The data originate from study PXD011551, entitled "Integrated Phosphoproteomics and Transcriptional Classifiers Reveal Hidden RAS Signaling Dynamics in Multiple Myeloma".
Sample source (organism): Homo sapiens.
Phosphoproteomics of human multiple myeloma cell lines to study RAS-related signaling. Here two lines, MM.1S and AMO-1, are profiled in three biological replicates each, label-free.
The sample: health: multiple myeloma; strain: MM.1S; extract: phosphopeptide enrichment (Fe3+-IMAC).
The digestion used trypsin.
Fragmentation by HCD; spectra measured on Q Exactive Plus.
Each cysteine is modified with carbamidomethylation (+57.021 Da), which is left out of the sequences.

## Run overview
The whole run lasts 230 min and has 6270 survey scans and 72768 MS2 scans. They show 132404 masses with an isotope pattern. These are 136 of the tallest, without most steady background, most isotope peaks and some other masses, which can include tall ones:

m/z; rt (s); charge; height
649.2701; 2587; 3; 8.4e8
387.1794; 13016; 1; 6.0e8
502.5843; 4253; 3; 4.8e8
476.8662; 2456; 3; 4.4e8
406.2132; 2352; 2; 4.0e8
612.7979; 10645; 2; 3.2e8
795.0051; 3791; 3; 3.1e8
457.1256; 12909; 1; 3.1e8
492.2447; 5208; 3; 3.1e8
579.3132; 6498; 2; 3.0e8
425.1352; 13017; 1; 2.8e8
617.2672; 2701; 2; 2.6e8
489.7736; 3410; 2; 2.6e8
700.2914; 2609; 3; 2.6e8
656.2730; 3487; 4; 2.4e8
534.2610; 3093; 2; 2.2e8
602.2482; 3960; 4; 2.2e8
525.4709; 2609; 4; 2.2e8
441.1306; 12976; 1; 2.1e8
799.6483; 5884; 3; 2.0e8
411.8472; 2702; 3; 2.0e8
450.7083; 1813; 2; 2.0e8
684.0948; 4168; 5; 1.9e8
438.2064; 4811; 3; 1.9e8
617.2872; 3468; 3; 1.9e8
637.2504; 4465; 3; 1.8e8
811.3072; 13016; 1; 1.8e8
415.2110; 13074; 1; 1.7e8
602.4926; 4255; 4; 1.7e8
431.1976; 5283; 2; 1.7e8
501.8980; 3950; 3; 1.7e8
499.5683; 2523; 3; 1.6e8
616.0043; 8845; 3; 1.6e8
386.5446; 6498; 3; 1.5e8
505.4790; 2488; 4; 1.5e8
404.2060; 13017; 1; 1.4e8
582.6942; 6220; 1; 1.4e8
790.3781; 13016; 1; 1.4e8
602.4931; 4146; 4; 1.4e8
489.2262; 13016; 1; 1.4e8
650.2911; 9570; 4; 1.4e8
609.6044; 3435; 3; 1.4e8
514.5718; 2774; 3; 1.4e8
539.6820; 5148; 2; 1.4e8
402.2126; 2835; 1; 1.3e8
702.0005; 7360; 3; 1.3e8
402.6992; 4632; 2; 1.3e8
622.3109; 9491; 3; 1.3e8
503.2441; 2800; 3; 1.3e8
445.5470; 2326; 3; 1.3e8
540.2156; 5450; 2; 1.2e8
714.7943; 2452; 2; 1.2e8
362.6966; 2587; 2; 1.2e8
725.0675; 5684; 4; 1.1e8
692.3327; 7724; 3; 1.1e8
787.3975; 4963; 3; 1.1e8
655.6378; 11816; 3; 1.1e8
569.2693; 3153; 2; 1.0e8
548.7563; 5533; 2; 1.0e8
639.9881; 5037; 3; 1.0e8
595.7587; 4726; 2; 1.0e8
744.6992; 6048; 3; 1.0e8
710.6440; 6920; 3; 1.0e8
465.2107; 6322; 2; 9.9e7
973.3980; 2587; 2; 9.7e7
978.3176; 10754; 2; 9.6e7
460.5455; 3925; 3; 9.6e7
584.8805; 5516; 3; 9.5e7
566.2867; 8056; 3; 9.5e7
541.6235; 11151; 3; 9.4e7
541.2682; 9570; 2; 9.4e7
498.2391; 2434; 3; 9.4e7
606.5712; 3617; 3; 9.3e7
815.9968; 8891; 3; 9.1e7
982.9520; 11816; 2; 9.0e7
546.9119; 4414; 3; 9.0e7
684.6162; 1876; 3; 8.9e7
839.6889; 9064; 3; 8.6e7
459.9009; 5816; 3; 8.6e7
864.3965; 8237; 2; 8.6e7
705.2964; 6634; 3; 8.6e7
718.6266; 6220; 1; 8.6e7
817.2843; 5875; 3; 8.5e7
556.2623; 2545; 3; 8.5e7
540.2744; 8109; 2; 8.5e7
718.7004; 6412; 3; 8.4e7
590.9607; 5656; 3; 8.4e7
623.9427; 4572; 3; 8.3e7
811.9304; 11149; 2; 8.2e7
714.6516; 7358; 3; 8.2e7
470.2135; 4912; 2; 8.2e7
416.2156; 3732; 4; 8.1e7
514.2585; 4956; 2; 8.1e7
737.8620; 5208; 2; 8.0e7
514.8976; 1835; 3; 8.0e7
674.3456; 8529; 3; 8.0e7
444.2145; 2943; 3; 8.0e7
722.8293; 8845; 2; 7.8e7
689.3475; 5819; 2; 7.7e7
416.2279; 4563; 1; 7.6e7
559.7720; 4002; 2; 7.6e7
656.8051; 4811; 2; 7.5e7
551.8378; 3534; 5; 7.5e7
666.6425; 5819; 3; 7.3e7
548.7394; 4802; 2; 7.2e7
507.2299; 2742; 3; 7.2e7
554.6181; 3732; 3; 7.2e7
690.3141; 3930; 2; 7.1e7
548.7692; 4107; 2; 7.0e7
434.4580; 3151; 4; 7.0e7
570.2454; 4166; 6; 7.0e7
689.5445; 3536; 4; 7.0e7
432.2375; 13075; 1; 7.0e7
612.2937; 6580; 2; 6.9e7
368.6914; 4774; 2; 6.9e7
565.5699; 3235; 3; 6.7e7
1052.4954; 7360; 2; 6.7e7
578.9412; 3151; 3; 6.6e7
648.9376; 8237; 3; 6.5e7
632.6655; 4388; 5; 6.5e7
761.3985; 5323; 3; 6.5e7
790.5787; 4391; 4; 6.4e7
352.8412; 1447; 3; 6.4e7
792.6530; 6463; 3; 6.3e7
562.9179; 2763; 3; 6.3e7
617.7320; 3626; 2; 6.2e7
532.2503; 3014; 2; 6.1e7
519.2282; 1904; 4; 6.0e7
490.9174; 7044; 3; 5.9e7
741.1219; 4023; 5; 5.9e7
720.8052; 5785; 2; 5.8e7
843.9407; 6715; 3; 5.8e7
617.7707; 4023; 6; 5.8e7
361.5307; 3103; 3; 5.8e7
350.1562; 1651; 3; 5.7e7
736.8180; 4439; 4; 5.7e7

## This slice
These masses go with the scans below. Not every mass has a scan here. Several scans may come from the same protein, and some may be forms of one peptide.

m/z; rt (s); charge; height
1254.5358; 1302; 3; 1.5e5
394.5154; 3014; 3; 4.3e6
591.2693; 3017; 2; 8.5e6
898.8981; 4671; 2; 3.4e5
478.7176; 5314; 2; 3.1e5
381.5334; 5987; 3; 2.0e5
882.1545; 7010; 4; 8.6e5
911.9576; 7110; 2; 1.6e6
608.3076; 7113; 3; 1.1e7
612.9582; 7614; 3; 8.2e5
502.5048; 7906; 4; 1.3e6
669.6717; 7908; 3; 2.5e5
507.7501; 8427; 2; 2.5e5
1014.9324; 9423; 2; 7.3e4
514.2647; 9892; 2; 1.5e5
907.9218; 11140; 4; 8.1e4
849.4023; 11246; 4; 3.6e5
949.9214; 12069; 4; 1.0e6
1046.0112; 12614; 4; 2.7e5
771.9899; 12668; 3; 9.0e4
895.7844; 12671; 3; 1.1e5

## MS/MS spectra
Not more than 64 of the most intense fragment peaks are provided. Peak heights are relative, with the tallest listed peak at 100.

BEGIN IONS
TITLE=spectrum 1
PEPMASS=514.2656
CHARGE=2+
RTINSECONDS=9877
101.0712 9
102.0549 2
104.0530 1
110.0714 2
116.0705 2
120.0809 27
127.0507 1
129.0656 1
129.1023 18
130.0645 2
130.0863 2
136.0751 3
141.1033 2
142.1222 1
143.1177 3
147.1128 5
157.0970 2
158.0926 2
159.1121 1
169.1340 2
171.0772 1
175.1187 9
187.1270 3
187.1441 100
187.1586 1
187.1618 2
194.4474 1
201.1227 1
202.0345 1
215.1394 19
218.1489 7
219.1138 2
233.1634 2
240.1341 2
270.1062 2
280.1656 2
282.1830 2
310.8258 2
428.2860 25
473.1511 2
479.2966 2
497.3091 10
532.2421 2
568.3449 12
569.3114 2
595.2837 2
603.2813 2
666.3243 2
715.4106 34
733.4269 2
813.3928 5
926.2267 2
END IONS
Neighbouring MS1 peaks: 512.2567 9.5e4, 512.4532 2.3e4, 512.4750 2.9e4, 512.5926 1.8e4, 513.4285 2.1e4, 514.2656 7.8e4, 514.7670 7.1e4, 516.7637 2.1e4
Assignments: 147.11 is y1; 218.15 is y2; 428.29 is y4; 595.28 is y5; 666.32 is y6; 813.39 is y7; 215.14 is b2; 129.10 is y1-H2O; 130.09 is y1-NH3; 201.12 is y2-NH3; 497.31 is y5-H3PO4; 568.34 is y6-H3PO4; 715.41 is y7-H3PO4; 187.14 is a2; 219.11 is internal-FA; 282.18 is internal-PLA; 120.08 is immonium F
Proposed sequence: TLFAS(+79.97)PLAK
Probability correct: 99%
Alternative assignments: nothing close

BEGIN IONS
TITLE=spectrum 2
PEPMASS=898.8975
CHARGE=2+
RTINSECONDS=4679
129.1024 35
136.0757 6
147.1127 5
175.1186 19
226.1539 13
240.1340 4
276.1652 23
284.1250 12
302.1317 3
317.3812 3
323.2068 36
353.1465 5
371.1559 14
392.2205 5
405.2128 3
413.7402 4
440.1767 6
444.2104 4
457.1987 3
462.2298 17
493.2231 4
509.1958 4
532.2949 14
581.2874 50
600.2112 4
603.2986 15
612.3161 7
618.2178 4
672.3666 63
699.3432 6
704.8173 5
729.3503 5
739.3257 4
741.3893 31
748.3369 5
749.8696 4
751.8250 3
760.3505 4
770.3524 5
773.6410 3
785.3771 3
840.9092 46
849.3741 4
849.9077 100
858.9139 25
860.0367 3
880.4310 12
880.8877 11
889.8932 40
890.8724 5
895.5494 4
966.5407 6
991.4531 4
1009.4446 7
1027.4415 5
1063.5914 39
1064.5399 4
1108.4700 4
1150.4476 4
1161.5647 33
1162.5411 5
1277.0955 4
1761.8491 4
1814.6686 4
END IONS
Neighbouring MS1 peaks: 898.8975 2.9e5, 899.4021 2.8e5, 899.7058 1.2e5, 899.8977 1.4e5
Assignments: 175.12 is y1; 276.17 is y2; 405.21 is y3; 462.23 is y4; 672.37 is y6; 1161.56 is y10; 581.29 is y10++; 704.82 is y12++; 748.34 is y13++; 302.13 is b3; 741.39 is y7-H3PO4; 966.54 is y9-H3PO4; 1063.59 is y10-H3PO4; 532.29 is y10-H3PO4++; 612.32 is y11-H3PO4++; 699.34 is y13-H3PO4++; 739.33 is y13-H2O++; 749.87 is y14-H3PO4++; 284.13 is b3-H2O; 371.16 is b4-H2O; 618.22 is b6-H2O; 1027.44 is b10-H3PO4; 849.91 is precursor-H3PO4++; 889.89 is precursor-H2O++; 226.15 is internal-PK; 323.21 is internal-PPK
Proposed sequence: EATSSCPPKS(+79.97)PLGETR
Probability correct: 99%
Alternative assignments: nothing close

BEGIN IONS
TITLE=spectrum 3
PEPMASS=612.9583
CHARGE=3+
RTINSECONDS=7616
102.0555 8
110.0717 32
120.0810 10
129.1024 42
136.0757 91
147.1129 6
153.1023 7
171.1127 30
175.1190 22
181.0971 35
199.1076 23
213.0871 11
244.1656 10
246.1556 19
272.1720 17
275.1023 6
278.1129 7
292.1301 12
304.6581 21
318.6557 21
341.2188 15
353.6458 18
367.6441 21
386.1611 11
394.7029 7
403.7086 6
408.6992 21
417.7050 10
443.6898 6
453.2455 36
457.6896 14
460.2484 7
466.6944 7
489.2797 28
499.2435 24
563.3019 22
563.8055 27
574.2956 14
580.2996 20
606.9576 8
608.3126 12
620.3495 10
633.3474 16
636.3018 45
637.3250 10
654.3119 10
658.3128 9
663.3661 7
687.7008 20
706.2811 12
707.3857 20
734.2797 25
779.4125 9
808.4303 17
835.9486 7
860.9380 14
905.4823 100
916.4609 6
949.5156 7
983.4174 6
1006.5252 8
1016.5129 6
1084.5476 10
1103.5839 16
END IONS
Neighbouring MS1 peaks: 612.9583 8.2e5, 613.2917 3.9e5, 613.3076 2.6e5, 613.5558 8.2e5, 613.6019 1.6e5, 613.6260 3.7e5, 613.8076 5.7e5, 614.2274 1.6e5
Assignments: 175.12 is y1; 620.35 is y5; 707.39 is y6; 808.43 is y7; 905.48 is y8; 453.25 is y8++; 1006.53 is y9; 1103.58 is y10; 734.28 is b5; 367.64 is b5++; 466.69 is b7++; 386.16 is b3-H3PO4; 499.24 is b4-H3PO4; 636.30 is b5-H3PO4; 318.66 is b5-H3PO4++; 417.71 is b7-H3PO4++; 457.69 is b7-H2O++; 706.28 is a5; 580.30 is precursor-H3PO4+++; 606.96 is precursor-H2O+++; 171.11 is internal-GL; 181.10 is internal-PT-H2O; 199.11 is internal-PT; 110.07 is immonium H; 120.08 is immonium F
Proposed sequence: RCS(+79.97)LHPTPTSGLFQR
Probability correct: 99%
Alternative assignments: nothing close

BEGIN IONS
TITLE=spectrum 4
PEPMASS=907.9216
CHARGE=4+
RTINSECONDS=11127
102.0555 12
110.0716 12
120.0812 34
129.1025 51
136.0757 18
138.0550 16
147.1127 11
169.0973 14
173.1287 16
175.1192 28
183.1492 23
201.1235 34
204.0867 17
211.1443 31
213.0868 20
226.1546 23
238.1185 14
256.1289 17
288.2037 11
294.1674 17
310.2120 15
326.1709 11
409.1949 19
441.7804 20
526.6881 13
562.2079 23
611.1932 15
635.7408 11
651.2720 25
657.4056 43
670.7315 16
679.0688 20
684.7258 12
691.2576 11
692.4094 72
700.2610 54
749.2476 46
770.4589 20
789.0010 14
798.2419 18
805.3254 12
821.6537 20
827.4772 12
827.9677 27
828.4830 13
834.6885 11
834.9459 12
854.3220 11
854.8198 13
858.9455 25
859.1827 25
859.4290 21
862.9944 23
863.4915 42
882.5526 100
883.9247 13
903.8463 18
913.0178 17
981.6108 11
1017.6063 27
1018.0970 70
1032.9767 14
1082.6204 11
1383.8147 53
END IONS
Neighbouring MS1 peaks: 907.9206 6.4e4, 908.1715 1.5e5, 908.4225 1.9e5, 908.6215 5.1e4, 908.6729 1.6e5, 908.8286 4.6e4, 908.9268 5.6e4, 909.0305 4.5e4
Assignments: 175.12 is y1; 657.41 is y6; 882.55 is y8; 441.78 is y8++; 1383.81 is y13; 692.41 is y13++; 770.46 is y15++; 827.48 is y16++; 862.99 is y17++; 1017.61 is y20++; 294.17 is b2; 409.19 is b3; 798.24 is b13++; 805.33 is b22+++; 611.19 is b11-H3PO4++; 684.73 is b12-H3PO4++; 749.25 is b13-H3PO4++; 854.32 is b15-H3PO4++; 169.10 is internal-PA; 173.13 is internal-SL-CO; 183.15 is internal-PL-CO; 201.12 is internal-SL; 211.14 is internal-PL; 226.15 is internal-PK; 238.12 is internal-PAS-H2O; 256.13 is internal-PAS; 310.21 is internal-PLV; 102.06 is immonium E; 110.07 is immonium H; 120.08 is immonium F; 854.82 is b15-H3PO4++ isotope; 863.49 is y17++ isotope
Proposed sequence: RHDS(+79.97)SGS(+79.97)GHS(+79.97)AFEPLVANGVPASFVPKPGSLKR
Probability correct: 25%
Alternative assignments: RHDS(+79.97)S(+79.97)GSGHS(+79.97)AFEPLVANGVPASFVPKPGSLKR - 25%; RHDSS(+79.97)GS(+79.97)GHS(+79.97)AFEPLVANGVPASFVPKPGSLKR - 20%; RHDS(+79.97)S(+79.97)GS(+79.97)GHSAFEPLVANGVPASFVPKPGSLKR - 15%
Positional isomers that this scan does not fully resolve.

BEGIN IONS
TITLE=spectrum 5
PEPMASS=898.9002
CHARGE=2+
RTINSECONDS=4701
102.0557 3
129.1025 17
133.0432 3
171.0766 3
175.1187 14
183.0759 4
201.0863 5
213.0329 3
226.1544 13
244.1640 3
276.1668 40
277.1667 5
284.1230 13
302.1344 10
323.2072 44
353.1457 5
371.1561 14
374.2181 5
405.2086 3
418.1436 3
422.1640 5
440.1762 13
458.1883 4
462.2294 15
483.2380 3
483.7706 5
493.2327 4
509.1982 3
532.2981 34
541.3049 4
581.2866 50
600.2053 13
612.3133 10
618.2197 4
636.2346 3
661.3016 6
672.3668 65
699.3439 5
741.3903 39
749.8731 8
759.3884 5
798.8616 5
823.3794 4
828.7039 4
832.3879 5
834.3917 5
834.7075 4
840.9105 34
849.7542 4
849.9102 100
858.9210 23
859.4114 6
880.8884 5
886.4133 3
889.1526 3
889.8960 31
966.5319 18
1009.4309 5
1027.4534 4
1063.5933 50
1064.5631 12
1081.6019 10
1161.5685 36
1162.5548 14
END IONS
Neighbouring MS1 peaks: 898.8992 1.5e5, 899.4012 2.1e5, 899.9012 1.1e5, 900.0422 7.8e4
The same precursor as scan 2 and at about the same time. The peaks in common include scan 2's b3, y1, y2, y3, y4, y6, y10 and y10++.
Assignments: 175.12 is y1; 276.17 is y2; 405.21 is y3; 462.23 is y4; 672.37 is y6; 1161.57 is y10; 581.29 is y10++; 661.30 is y11++; 798.86 is y14++; 201.09 is b2; 302.13 is b3; 636.23 is b6; 741.39 is y7-H3PO4; 966.53 is y9-H3PO4; 483.77 is y9-H3PO4++; 1063.59 is y10-H3PO4; 532.30 is y10-H3PO4++; 612.31 is y11-H3PO4++; 699.34 is y13-H3PO4++; 749.87 is y14-H3PO4++; 183.08 is b2-H2O; 284.12 is b3-H2O; 371.16 is b4-H2O; 458.19 is b5-H2O; 618.22 is b6-H2O; 1027.45 is b10-H3PO4; 102.06 is a1; 849.91 is precursor-H3PO4++; 889.90 is precursor-H2O++; 226.15 is internal-PK; 323.21 is internal-PPK; 483.24 is internal-CPPK; 133.04 is immonium C(cam)
Proposed sequence: EATSSCPPKS(+79.97)PLGETR
Probability correct: 99%
Alternative assignments: nothing close

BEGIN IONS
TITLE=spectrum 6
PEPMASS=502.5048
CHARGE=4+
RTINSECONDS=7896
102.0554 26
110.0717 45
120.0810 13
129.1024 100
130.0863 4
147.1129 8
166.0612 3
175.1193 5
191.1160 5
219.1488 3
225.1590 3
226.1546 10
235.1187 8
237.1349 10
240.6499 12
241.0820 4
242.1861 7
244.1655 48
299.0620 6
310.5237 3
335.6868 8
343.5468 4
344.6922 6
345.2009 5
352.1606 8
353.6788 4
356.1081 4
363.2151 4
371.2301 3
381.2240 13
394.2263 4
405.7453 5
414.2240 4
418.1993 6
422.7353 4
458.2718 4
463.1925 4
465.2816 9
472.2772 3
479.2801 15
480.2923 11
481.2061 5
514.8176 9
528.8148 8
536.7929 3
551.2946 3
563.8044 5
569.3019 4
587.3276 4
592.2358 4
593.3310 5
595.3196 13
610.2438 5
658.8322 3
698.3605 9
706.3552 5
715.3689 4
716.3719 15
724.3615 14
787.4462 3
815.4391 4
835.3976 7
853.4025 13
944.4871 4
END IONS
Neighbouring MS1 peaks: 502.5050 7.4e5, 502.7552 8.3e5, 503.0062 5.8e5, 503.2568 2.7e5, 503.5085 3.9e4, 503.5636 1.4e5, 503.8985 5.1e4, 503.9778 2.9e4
Assignments: 147.11 is y1; 244.17 is y2; 381.22 is y3; 191.12 is y3++; 480.29 is y4; 240.65 is y4++; 595.32 is y5; 724.36 is y6; 853.40 is y7; 242.19 is b2; 371.23 is b3; 472.28 is b4; 129.10 is y1-H2O; 130.09 is y1-NH3; 226.15 is y2-H2O; 363.22 is y3-H2O; 706.36 is y6-H2O; 353.68 is y6-H2O++; 835.40 is y7-H2O; 418.20 is y7-H2O++; 225.16 is b2-NH3; 405.75 is b7-H3PO4++; 479.28 is b8-H3PO4++; 528.81 is b9-H3PO4++; 593.33 is b10-H3PO4++; 715.37 is b12-H3PO4++; 235.12 is internal-HP; 237.13 is internal-VH; 352.16 is internal-DVH; 481.21 is internal-EDVH; 102.06 is immonium E; 110.07 is immonium H; 120.08 is immonium F
Proposed sequence: LKETRIS(+79.97)FVEEDVHPK
Probability correct: 90%
Alternative assignments: LKET(+79.97)RISFVEEDVHPK - 5%
Positional isomers that this scan does not fully resolve.

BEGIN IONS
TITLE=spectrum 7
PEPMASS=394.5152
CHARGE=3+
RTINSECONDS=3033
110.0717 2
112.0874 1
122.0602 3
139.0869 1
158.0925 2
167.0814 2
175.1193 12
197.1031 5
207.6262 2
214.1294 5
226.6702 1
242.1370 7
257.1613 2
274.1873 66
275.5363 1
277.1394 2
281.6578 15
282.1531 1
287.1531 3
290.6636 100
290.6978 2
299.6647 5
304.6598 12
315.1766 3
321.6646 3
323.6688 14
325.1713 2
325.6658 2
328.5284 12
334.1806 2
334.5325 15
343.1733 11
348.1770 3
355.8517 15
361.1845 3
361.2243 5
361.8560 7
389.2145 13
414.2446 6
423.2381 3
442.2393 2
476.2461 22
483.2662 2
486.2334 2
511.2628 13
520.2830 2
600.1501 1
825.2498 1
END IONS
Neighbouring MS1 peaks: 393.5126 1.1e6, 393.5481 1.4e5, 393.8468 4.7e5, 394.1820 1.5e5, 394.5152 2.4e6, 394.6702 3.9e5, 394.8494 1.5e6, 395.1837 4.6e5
Assignments: 175.12 is y1; 274.19 is y2; 389.21 is y3; 476.25 is y4; 287.15 is y5++; 214.13 is b2; 343.17 is b3; 442.24 is b4; 158.09 is y1-NH3; 257.16 is y2-NH3; 321.66 is y6-H3PO4++; 197.10 is b2-NH3; 511.26 is b5-H3PO4; 304.66 is b6-H3PO4++; 348.18 is b7-H3PO4++; 315.18 is a3; 414.24 is a4; 361.86 is precursor-H3PO4+++; 112.09 is immonium R-NH3
Proposed sequence: GREVS(+79.97)PSDVR
Probability correct: 99%
Alternative assignments: nothing close

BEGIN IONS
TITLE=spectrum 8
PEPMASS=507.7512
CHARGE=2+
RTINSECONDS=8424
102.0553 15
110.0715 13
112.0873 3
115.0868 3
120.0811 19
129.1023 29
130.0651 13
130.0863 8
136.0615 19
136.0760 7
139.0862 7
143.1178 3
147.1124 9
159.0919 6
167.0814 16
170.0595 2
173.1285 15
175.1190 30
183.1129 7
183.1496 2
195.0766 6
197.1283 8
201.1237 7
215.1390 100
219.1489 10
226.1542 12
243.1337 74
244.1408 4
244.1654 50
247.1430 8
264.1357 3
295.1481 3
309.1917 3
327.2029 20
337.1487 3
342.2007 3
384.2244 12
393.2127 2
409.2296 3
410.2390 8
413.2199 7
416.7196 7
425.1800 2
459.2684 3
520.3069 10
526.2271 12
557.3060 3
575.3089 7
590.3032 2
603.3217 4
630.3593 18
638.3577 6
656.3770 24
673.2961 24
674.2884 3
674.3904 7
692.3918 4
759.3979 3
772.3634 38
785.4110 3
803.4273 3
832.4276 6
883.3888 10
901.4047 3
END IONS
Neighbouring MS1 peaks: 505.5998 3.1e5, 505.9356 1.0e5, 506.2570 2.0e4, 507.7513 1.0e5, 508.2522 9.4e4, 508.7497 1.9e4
Assignments: 147.11 is y1; 244.17 is y2; 425.18 is y3; 526.23 is y4; 673.30 is y5; 337.15 is y5++; 772.36 is y6; 901.40 is y7; 243.13 is b2; 342.20 is b3; 129.10 is y1-H2O; 130.09 is y1-NH3; 226.15 is y2-H2O; 327.20 is y3-H3PO4; 674.39 is y6-H3PO4; 803.43 is y7-H3PO4; 883.39 is y7-H2O; 215.14 is a2; 219.15 is internal-VF-CO; 247.14 is internal-VF; 102.06 is immonium E; 120.08 is immonium F
Proposed sequence: LEVFTT(+79.97)PK
Probability correct: 98%
Alternative assignments: nothing close

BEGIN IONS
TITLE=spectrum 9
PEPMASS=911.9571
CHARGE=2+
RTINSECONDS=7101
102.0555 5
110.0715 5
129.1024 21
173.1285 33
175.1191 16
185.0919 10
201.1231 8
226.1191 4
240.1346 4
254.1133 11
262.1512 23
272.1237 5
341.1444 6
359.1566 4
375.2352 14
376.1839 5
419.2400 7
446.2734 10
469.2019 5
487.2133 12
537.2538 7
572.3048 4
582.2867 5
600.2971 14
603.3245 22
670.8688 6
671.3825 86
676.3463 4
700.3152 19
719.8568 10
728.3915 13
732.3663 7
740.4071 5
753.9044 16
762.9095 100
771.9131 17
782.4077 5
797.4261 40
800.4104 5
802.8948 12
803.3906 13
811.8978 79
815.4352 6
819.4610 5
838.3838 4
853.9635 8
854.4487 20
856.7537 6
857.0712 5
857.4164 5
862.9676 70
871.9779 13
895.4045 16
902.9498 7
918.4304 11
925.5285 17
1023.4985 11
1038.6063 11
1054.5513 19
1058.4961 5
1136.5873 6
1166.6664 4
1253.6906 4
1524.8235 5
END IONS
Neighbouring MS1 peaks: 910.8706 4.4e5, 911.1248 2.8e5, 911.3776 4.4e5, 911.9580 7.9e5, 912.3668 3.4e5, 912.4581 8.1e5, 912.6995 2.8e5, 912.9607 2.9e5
Assignments: 175.12 is y1; 262.15 is y2; 375.24 is y3; 446.27 is y4; 671.38 is y6; 838.38 is y7; 895.40 is y8; 1023.50 is y9; 1136.59 is y10; 676.35 is y12++; 719.86 is y13++; 811.90 is y15++; 201.12 is b2; 800.41 is b8; 740.41 is y7-H3PO4; 797.43 is y8-H3PO4; 925.53 is y9-H3PO4; 1038.61 is y10-H3PO4; 1166.67 is y11-H3PO4; 1253.69 is y12-H3PO4; 670.87 is y13-H3PO4++; 1524.82 is y15-H3PO4; 762.91 is y15-H3PO4++; 802.89 is y15-H2O++; 803.39 is y15-NH3++; 819.46 is y16-H3PO4++; 782.41 is b8-H2O; 1054.55 is b11-H3PO4; 173.13 is a2; 862.97 is precursor-H3PO4++; 902.95 is precursor-H2O++; 185.09 is internal-PS; 226.12 is internal-PQ; 254.11 is internal-PSS-H2O; 272.12 is internal-PSS; 359.16 is internal-PSSS; 487.21 is internal-PSSSQ; 600.30 is internal-PSSSQL
Proposed sequence: SLPSSSQLKGS(+79.97)PQAISR
Probability correct: 99%
Alternative assignments: nothing close

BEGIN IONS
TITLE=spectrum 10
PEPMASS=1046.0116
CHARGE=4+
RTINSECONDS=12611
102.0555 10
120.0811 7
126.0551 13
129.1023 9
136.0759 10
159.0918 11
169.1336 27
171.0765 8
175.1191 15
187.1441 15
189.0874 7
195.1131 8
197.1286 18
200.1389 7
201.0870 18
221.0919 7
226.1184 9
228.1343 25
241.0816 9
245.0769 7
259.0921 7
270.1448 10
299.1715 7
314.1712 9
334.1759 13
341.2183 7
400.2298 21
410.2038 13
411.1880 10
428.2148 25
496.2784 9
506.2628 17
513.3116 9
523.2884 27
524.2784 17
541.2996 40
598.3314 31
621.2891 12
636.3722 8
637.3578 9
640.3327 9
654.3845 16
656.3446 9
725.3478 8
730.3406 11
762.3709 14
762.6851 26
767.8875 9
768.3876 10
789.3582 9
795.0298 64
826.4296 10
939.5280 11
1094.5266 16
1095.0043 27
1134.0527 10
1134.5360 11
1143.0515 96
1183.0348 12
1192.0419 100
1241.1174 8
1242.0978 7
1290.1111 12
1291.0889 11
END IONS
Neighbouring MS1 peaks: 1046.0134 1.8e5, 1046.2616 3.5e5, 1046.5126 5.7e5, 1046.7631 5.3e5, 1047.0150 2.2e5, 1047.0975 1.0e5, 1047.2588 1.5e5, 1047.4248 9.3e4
Assignments: 175.12 is y1; 400.23 is y3; 598.33 is y5; 762.69 is y20+++; 1192.04 is y21++; 795.03 is y21+++; 1290.11 is y23++; 201.09 is b2; 314.17 is b3; 428.21 is b4; 541.30 is b5; 654.38 is b6; 826.43 is b8; 334.18 is y6-H3PO4++; 1094.53 is y20-H3PO4++; 1143.05 is y21-H3PO4++; 1183.03 is y21-H2O++; 1241.12 is y23-H3PO4++; 410.20 is b4-H2O; 411.19 is b4-NH3; 523.29 is b5-H2O; 524.28 is b5-NH3; 636.37 is b6-H2O; 637.36 is b6-NH3; 102.06 is a1; 169.13 is internal-PV-CO; 171.08 is internal-ST-H2O; 189.09 is internal-ST; 195.11 is internal-PP; 197.13 is internal-PV; 200.14 is internal-LN-CO; 226.12 is internal-PQ; 228.13 is internal-LN; 299.17 is internal-ALN; 341.22 is internal-LNI; 506.26 is internal-PPPVD; 621.29 is internal-PPPVDD; 159.09 is immonium W
Proposed sequence: EALNIIGDISTSTVSTPVPPPVDDTWLQSASSHS(+79.97)PTPQR
Probability correct: 55%
Alternative assignments: EALNIIGDISTSTVSTPVPPPVDDTWLQSASS(+79.97)HSPTPQR - 10%; EALNIIGDISTSTVSTPVPPPVDDTWLQSAS(+79.97)SHSPTPQR - 10%; EALNIIGDISTSTVSTPVPPPVDDTWLQS(+79.97)ASSHSPTPQR - 10%
Positional isomers that this scan does not fully resolve.

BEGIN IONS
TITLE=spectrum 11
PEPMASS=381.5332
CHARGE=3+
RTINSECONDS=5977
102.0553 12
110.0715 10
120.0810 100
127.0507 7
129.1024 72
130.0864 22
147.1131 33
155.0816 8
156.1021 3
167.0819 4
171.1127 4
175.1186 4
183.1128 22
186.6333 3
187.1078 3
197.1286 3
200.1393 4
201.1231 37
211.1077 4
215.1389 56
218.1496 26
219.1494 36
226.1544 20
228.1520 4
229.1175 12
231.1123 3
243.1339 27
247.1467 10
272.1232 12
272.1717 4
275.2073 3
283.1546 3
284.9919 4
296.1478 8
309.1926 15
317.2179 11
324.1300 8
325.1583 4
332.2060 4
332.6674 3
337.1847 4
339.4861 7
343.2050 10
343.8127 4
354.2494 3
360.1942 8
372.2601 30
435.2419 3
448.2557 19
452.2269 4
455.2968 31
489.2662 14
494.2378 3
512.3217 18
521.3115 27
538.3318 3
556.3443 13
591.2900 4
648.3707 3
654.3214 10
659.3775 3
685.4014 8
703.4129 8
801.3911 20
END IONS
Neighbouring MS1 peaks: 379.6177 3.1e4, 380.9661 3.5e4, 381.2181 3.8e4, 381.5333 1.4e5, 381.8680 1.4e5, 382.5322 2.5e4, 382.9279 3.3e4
Compared with scan 8, the neutral mass is about 128.09 Da heavier. Shared peaks include scan 8's b2 and y1. Shifted by that mass: that scan's y2 to 372.26 (y3 here), y4 to 654.32 (y5 here), y5 to 801.39 (y6 here).
Assignments: 147.11 is y1; 275.21 is y2; 372.26 is y3; 186.63 is y3++; 654.32 is y5; 801.39 is y6; 243.13 is b2; 489.27 is b4; 129.10 is y1-H2O; 130.09 is y1-NH3; 354.25 is y3-H2O; 455.30 is y4-H3PO4; 228.15 is y4-H3PO4++; 556.34 is y5-H3PO4; 703.41 is y6-H3PO4; 215.14 is a2; 201.12 is internal-EV-CO; 211.11 is internal-EV-H2O; 226.15 is internal-PK; 229.12 is internal-EV; 102.06 is immonium E; 120.08 is immonium F
Proposed sequence: LEVFTT(+79.97)PKK
Probability correct: 99%
Alternative assignments: nothing close

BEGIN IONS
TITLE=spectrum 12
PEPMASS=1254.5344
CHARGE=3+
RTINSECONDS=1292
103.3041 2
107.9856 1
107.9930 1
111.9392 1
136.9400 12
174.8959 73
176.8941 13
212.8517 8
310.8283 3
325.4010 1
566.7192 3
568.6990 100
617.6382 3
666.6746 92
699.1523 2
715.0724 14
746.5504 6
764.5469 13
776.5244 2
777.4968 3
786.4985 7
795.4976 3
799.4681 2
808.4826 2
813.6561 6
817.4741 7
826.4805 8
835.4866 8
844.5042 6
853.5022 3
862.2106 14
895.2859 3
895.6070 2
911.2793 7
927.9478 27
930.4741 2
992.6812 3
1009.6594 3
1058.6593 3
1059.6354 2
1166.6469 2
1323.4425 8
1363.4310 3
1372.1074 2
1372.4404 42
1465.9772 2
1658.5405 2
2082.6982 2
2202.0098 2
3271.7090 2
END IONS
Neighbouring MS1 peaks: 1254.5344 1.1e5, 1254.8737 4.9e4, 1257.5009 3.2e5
Assignments: none
Proposed sequence: no confident match

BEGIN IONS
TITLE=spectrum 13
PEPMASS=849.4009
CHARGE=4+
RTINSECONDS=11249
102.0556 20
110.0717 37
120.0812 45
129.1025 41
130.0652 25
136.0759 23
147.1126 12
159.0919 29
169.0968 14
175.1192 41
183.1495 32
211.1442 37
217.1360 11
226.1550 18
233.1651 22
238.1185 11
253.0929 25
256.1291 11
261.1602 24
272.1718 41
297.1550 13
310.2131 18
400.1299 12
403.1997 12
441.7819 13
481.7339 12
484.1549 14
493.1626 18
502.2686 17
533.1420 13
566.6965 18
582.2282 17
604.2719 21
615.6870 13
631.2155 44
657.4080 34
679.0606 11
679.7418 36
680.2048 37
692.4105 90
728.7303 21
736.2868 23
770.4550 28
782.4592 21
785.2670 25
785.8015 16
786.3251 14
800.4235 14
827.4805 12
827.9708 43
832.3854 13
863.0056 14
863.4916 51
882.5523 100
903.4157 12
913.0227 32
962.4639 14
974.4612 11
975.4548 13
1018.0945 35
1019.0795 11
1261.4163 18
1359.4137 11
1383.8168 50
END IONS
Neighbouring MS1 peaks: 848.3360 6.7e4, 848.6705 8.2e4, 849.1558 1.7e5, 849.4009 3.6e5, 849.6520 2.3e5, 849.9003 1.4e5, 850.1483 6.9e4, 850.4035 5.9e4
Assignments: 175.12 is y1; 657.41 is y6; 882.55 is y8; 441.78 is y8++; 1383.82 is y13; 692.41 is y13++; 770.46 is y15++; 827.97 is y16++; 863.49 is y17++; 913.02 is y18++; 1018.09 is y20++; 679.06 is y20+++; 253.09 is b2; 615.69 is b11++; 1359.41 is b12; 680.20 is b12++; 728.73 is b13++; 785.27 is b14++; 493.16 is b10-H3PO4++; 533.14 is b10-H2O++; 566.70 is b11-H3PO4++; 1261.42 is b12-H3PO4; 631.22 is b12-H3PO4++; 679.74 is b13-H3PO4++; 736.29 is b14-H3PO4++; 169.10 is internal-PA; 183.15 is internal-PL-CO; 211.14 is internal-PL; 226.16 is internal-PK; 238.12 is internal-PAS-H2O; 256.13 is internal-PAS; 310.21 is internal-PLV; 403.20 is internal-PASF; 502.27 is internal-PASFV; 102.06 is immonium E; 110.07 is immonium H; 120.08 is immonium F
Proposed sequence: HDS(+79.97)S(+79.97)GSGHSAFEPLVAN(+0.98)GVPASFVPKPGSLKR as its M+1 isotope
Probability correct: 90%
Alternative assignments: nothing close

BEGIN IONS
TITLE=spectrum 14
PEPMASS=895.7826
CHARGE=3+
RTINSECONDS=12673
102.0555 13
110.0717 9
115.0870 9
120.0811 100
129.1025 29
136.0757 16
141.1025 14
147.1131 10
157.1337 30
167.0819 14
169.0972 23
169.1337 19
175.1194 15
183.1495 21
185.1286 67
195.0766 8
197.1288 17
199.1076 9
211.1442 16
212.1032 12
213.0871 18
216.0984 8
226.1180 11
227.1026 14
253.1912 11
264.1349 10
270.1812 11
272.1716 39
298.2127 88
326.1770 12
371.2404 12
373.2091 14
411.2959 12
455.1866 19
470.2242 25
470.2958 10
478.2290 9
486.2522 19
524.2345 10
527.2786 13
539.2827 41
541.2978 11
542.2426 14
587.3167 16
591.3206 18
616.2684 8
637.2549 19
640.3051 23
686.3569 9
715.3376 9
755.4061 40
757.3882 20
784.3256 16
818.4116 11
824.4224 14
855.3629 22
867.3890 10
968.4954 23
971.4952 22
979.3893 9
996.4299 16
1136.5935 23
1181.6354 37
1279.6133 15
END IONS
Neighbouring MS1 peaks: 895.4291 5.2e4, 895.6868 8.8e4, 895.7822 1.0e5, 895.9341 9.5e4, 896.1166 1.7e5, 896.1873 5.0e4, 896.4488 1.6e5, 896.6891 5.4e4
Assignments: 175.12 is y1; 272.17 is y2; 371.24 is y3; 587.32 is y5; 755.41 is y7; 1279.61 is y11; 640.31 is y11++; 867.39 is y15++; 185.13 is b2; 298.21 is b3; 411.30 is b4; 824.42 is y8-H3PO4; 971.50 is y9-H3PO4; 486.25 is y9-H3PO4++; 1181.64 is y11-H3PO4; 591.32 is y11-H3PO4++; 818.41 is y15-H3PO4++; 157.13 is a2; 141.10 is internal-PA-CO; 169.10 is internal-PA; 169.13 is internal-VP-CO; 183.15 is internal-LP-CO; 197.13 is internal-VP; 199.11 is internal-EP-CO; 211.14 is internal-LP; 212.10 is internal-PN; 213.09 is internal-PD; 227.10 is internal-EP; 455.19 is internal-EPNN; 542.24 is internal-PDLSE; 102.06 is immonium E; 120.08 is immonium F
Proposed sequence: AILLPDLSEPNNEPLFS(+79.97)PASEVPR
Probability correct: 99%
Alternative assignments: nothing close

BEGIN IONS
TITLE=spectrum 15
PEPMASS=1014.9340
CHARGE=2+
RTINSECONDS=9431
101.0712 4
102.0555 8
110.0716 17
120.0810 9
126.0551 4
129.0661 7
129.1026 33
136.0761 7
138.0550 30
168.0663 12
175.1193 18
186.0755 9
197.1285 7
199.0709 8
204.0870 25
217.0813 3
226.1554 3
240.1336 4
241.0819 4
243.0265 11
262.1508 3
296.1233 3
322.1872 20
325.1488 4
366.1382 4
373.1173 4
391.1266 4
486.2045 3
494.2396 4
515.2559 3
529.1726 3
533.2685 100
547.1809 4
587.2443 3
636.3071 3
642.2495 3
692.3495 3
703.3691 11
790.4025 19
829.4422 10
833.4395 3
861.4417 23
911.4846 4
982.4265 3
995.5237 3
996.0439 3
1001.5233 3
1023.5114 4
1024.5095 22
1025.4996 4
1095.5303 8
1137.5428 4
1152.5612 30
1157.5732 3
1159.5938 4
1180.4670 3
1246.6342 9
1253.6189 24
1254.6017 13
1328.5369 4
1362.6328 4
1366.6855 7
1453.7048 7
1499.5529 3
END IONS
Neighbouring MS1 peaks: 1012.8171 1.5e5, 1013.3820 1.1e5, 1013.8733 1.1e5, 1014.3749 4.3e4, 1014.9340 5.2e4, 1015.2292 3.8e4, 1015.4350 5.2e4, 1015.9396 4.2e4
Assignments: 175.12 is y1; 262.15 is y2; 533.27 is y5; 703.37 is y7; 790.40 is y8; 861.44 is y9; 1024.51 is y10; 1095.53 is y11; 1152.56 is y12; 1253.62 is y13; 1366.69 is y14; 1453.70 is y15; 515.26 is y5-H2O; 391.13 is b4-H3PO4; 101.07 is internal-GA-CO; 129.07 is internal-GA; 136.08 is immonium Y
Proposed sequence: SSS(+79.97)M(+15.99)SSLTGAYASGIPSSSR
Probability correct: 30%
Alternative assignments: S(+79.97)SSM(+15.99)SSLTGAYASGIPSSSR - 25%; SS(+79.97)SM(+15.99)SSLTGAYASGIPSSSR - 20%; SSSM(+15.99)S(+79.97)SLTGAYASGIPSSSR - 20%
Positional isomers that this scan does not fully resolve.

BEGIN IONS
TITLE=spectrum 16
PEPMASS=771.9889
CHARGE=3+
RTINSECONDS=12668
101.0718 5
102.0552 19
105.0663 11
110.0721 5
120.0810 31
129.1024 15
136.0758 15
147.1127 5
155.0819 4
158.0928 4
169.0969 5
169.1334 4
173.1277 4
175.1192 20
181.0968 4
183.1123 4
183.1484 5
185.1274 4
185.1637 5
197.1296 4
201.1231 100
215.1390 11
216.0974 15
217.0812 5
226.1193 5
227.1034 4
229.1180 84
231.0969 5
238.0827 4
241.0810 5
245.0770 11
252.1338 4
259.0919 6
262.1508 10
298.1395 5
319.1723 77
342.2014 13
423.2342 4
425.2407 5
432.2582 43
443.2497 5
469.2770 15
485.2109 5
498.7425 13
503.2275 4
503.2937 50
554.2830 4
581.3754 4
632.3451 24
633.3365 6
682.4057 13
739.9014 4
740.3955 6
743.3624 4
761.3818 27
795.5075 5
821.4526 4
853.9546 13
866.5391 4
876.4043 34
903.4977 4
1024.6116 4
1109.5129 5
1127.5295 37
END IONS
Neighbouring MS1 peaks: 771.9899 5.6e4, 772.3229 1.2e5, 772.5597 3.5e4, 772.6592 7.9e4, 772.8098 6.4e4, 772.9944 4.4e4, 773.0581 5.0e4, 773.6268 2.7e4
Assignments: 175.12 is y1; 262.15 is y2; 319.17 is y3; 432.26 is y4; 503.29 is y5; 761.38 is y7; 876.40 is y8; 229.12 is b2; 342.20 is b3; 443.25 is b4; 158.09 is y1-NH3; 743.36 is y7-H2O; 425.24 is b4-H2O; 554.28 is b5-H2O; 201.12 is a2; 185.13 is internal-AL; 197.13 is internal-LT-H2O; 215.14 is internal-LT; 217.08 is internal-DE-CO; 231.10 is internal-TE; 241.08 is internal-EE-H2O; 245.08 is internal-DE; 259.09 is internal-EE; 101.07 is immonium Q; 102.06 is immonium E; 120.08 is immonium F
Proposed sequence: DLLTEGQS(+79.97)FSS(+79.97)LDEEALGSR
Probability correct: 45%
Alternative assignments: DLLTEGQS(+79.97)FS(+79.97)SLDEEALGSR - 30%; DLLTEGQSFS(+79.97)S(+79.97)LDEEALGSR - 20%
Positional isomers that this scan does not fully resolve.

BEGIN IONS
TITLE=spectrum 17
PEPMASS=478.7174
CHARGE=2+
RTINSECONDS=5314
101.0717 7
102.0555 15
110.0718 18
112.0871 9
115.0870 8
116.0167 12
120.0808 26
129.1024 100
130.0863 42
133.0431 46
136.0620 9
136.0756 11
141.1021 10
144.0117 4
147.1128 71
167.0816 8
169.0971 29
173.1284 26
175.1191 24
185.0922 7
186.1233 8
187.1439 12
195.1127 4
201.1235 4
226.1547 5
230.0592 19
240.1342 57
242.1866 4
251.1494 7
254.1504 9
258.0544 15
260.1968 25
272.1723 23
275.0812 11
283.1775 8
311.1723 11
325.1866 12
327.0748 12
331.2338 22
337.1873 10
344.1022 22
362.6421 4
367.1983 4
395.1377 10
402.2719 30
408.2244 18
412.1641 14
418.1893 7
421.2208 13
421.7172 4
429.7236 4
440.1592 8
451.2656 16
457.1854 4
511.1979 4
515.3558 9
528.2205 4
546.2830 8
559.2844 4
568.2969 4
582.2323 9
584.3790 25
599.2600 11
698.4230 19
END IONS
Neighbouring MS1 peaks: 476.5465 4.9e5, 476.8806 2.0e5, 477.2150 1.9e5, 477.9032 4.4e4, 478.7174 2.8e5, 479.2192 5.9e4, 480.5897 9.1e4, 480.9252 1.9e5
Assignments: 147.11 is y1; 260.20 is y2; 331.23 is y3; 402.27 is y4; 515.36 is y5; 275.08 is b2; 129.10 is y1-H2O; 130.09 is y1-NH3; 242.19 is y2-H2O; 584.38 is y6-H3PO4; 698.42 is y7-H3PO4; 258.05 is b2-NH3; 344.10 is b3-H3PO4; 457.19 is b4-H3PO4; 528.22 is b5-H3PO4; 599.26 is b6-H3PO4; 133.04 is a1
Proposed sequence: CNS(+79.97)IAALK
Probability correct: 99%
Alternative assignments: nothing close

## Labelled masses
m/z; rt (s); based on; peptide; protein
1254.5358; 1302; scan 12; unassigned; -
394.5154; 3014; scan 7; GREVS(+79.97)PSDVR; AHCTF1
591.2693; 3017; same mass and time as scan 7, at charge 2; GREVS(+79.97)PSDVR; AHCTF1
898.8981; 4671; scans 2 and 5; EATSSCPPKS(+79.97)PLGETR; HSH2D
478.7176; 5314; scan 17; CNS(+79.97)IAALK; PIP5K1B
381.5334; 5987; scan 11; LEVFTT(+79.97)PKK; AHCTF1
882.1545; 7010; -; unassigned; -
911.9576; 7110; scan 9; SLPSSSQLKGS(+79.97)PQAISR; AHCTF1
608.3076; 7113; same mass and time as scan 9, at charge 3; SLPSSSQLKGS(+79.97)PQAISR; AHCTF1
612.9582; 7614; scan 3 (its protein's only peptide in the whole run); RCS(+79.97)LHPTPTSGLFQR; PHLPP2 (rests on one peptide)
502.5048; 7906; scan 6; LKETRIS(+79.97)FVEEDVHPK (site uncertain); AHCTF1
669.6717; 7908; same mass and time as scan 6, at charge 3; LKETRIS(+79.97)FVEEDVHPK (site uncertain); AHCTF1
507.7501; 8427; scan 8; LEVFTT(+79.97)PK; AHCTF1
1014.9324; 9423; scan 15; SSS(+79.97)M(+15.99)SSLTGAYASGIPSSSR (site uncertain); POM121
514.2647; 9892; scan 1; TLFAS(+79.97)PLAK; POM121
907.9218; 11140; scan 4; RHDS(+79.97)SGS(+79.97)GHS(+79.97)AFEPLVANGVPASFVPKPGSLKR (site uncertain); POM121
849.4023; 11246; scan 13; HDS(+79.97)S(+79.97)GSGHSAFEPLVAN(+0.98)GVPASFVPKPGSLKR as its M+1 isotope; POM121
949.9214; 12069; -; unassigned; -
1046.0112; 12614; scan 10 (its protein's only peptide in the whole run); EALNIIGDISTSTVSTPVPPPVDDTWLQSASSHS(+79.97)PTPQR (site uncertain); DNM2 (rests on one peptide)
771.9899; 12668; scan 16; DLLTEGQS(+79.97)FSS(+79.97)LDEEALGSR (site uncertain); PIP5K1B
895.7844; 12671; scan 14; AILLPDLSEPNNEPLFS(+79.97)PASEVPR; AHCTF1

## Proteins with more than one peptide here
- Scans 1, 4, 13 and 15: 4 peptides of Nuclear envelope pore membrane protein POM 121 (POM121, Q96HA1). These scans cover residues 104-112, 342-374 and 391-410 of its 1249 residues.
- Scans 6, 7, 8, 9, 11 and 14: 6 peptides of Protein ELYS (AHCTF1, Q8WYP5). These scans cover residues 1150-1166, 1226-1241, 1252-1260, 1940-1949 and 2104-2127 of its 2266 residues.
- Scans 16 and 17: 2 peptides of Phosphatidylinositol 4-phosphate 5-kinase type-1 beta (PIP5K1B, O14986). These scans cover residues 411-418 and 438-457 of its 540 residues.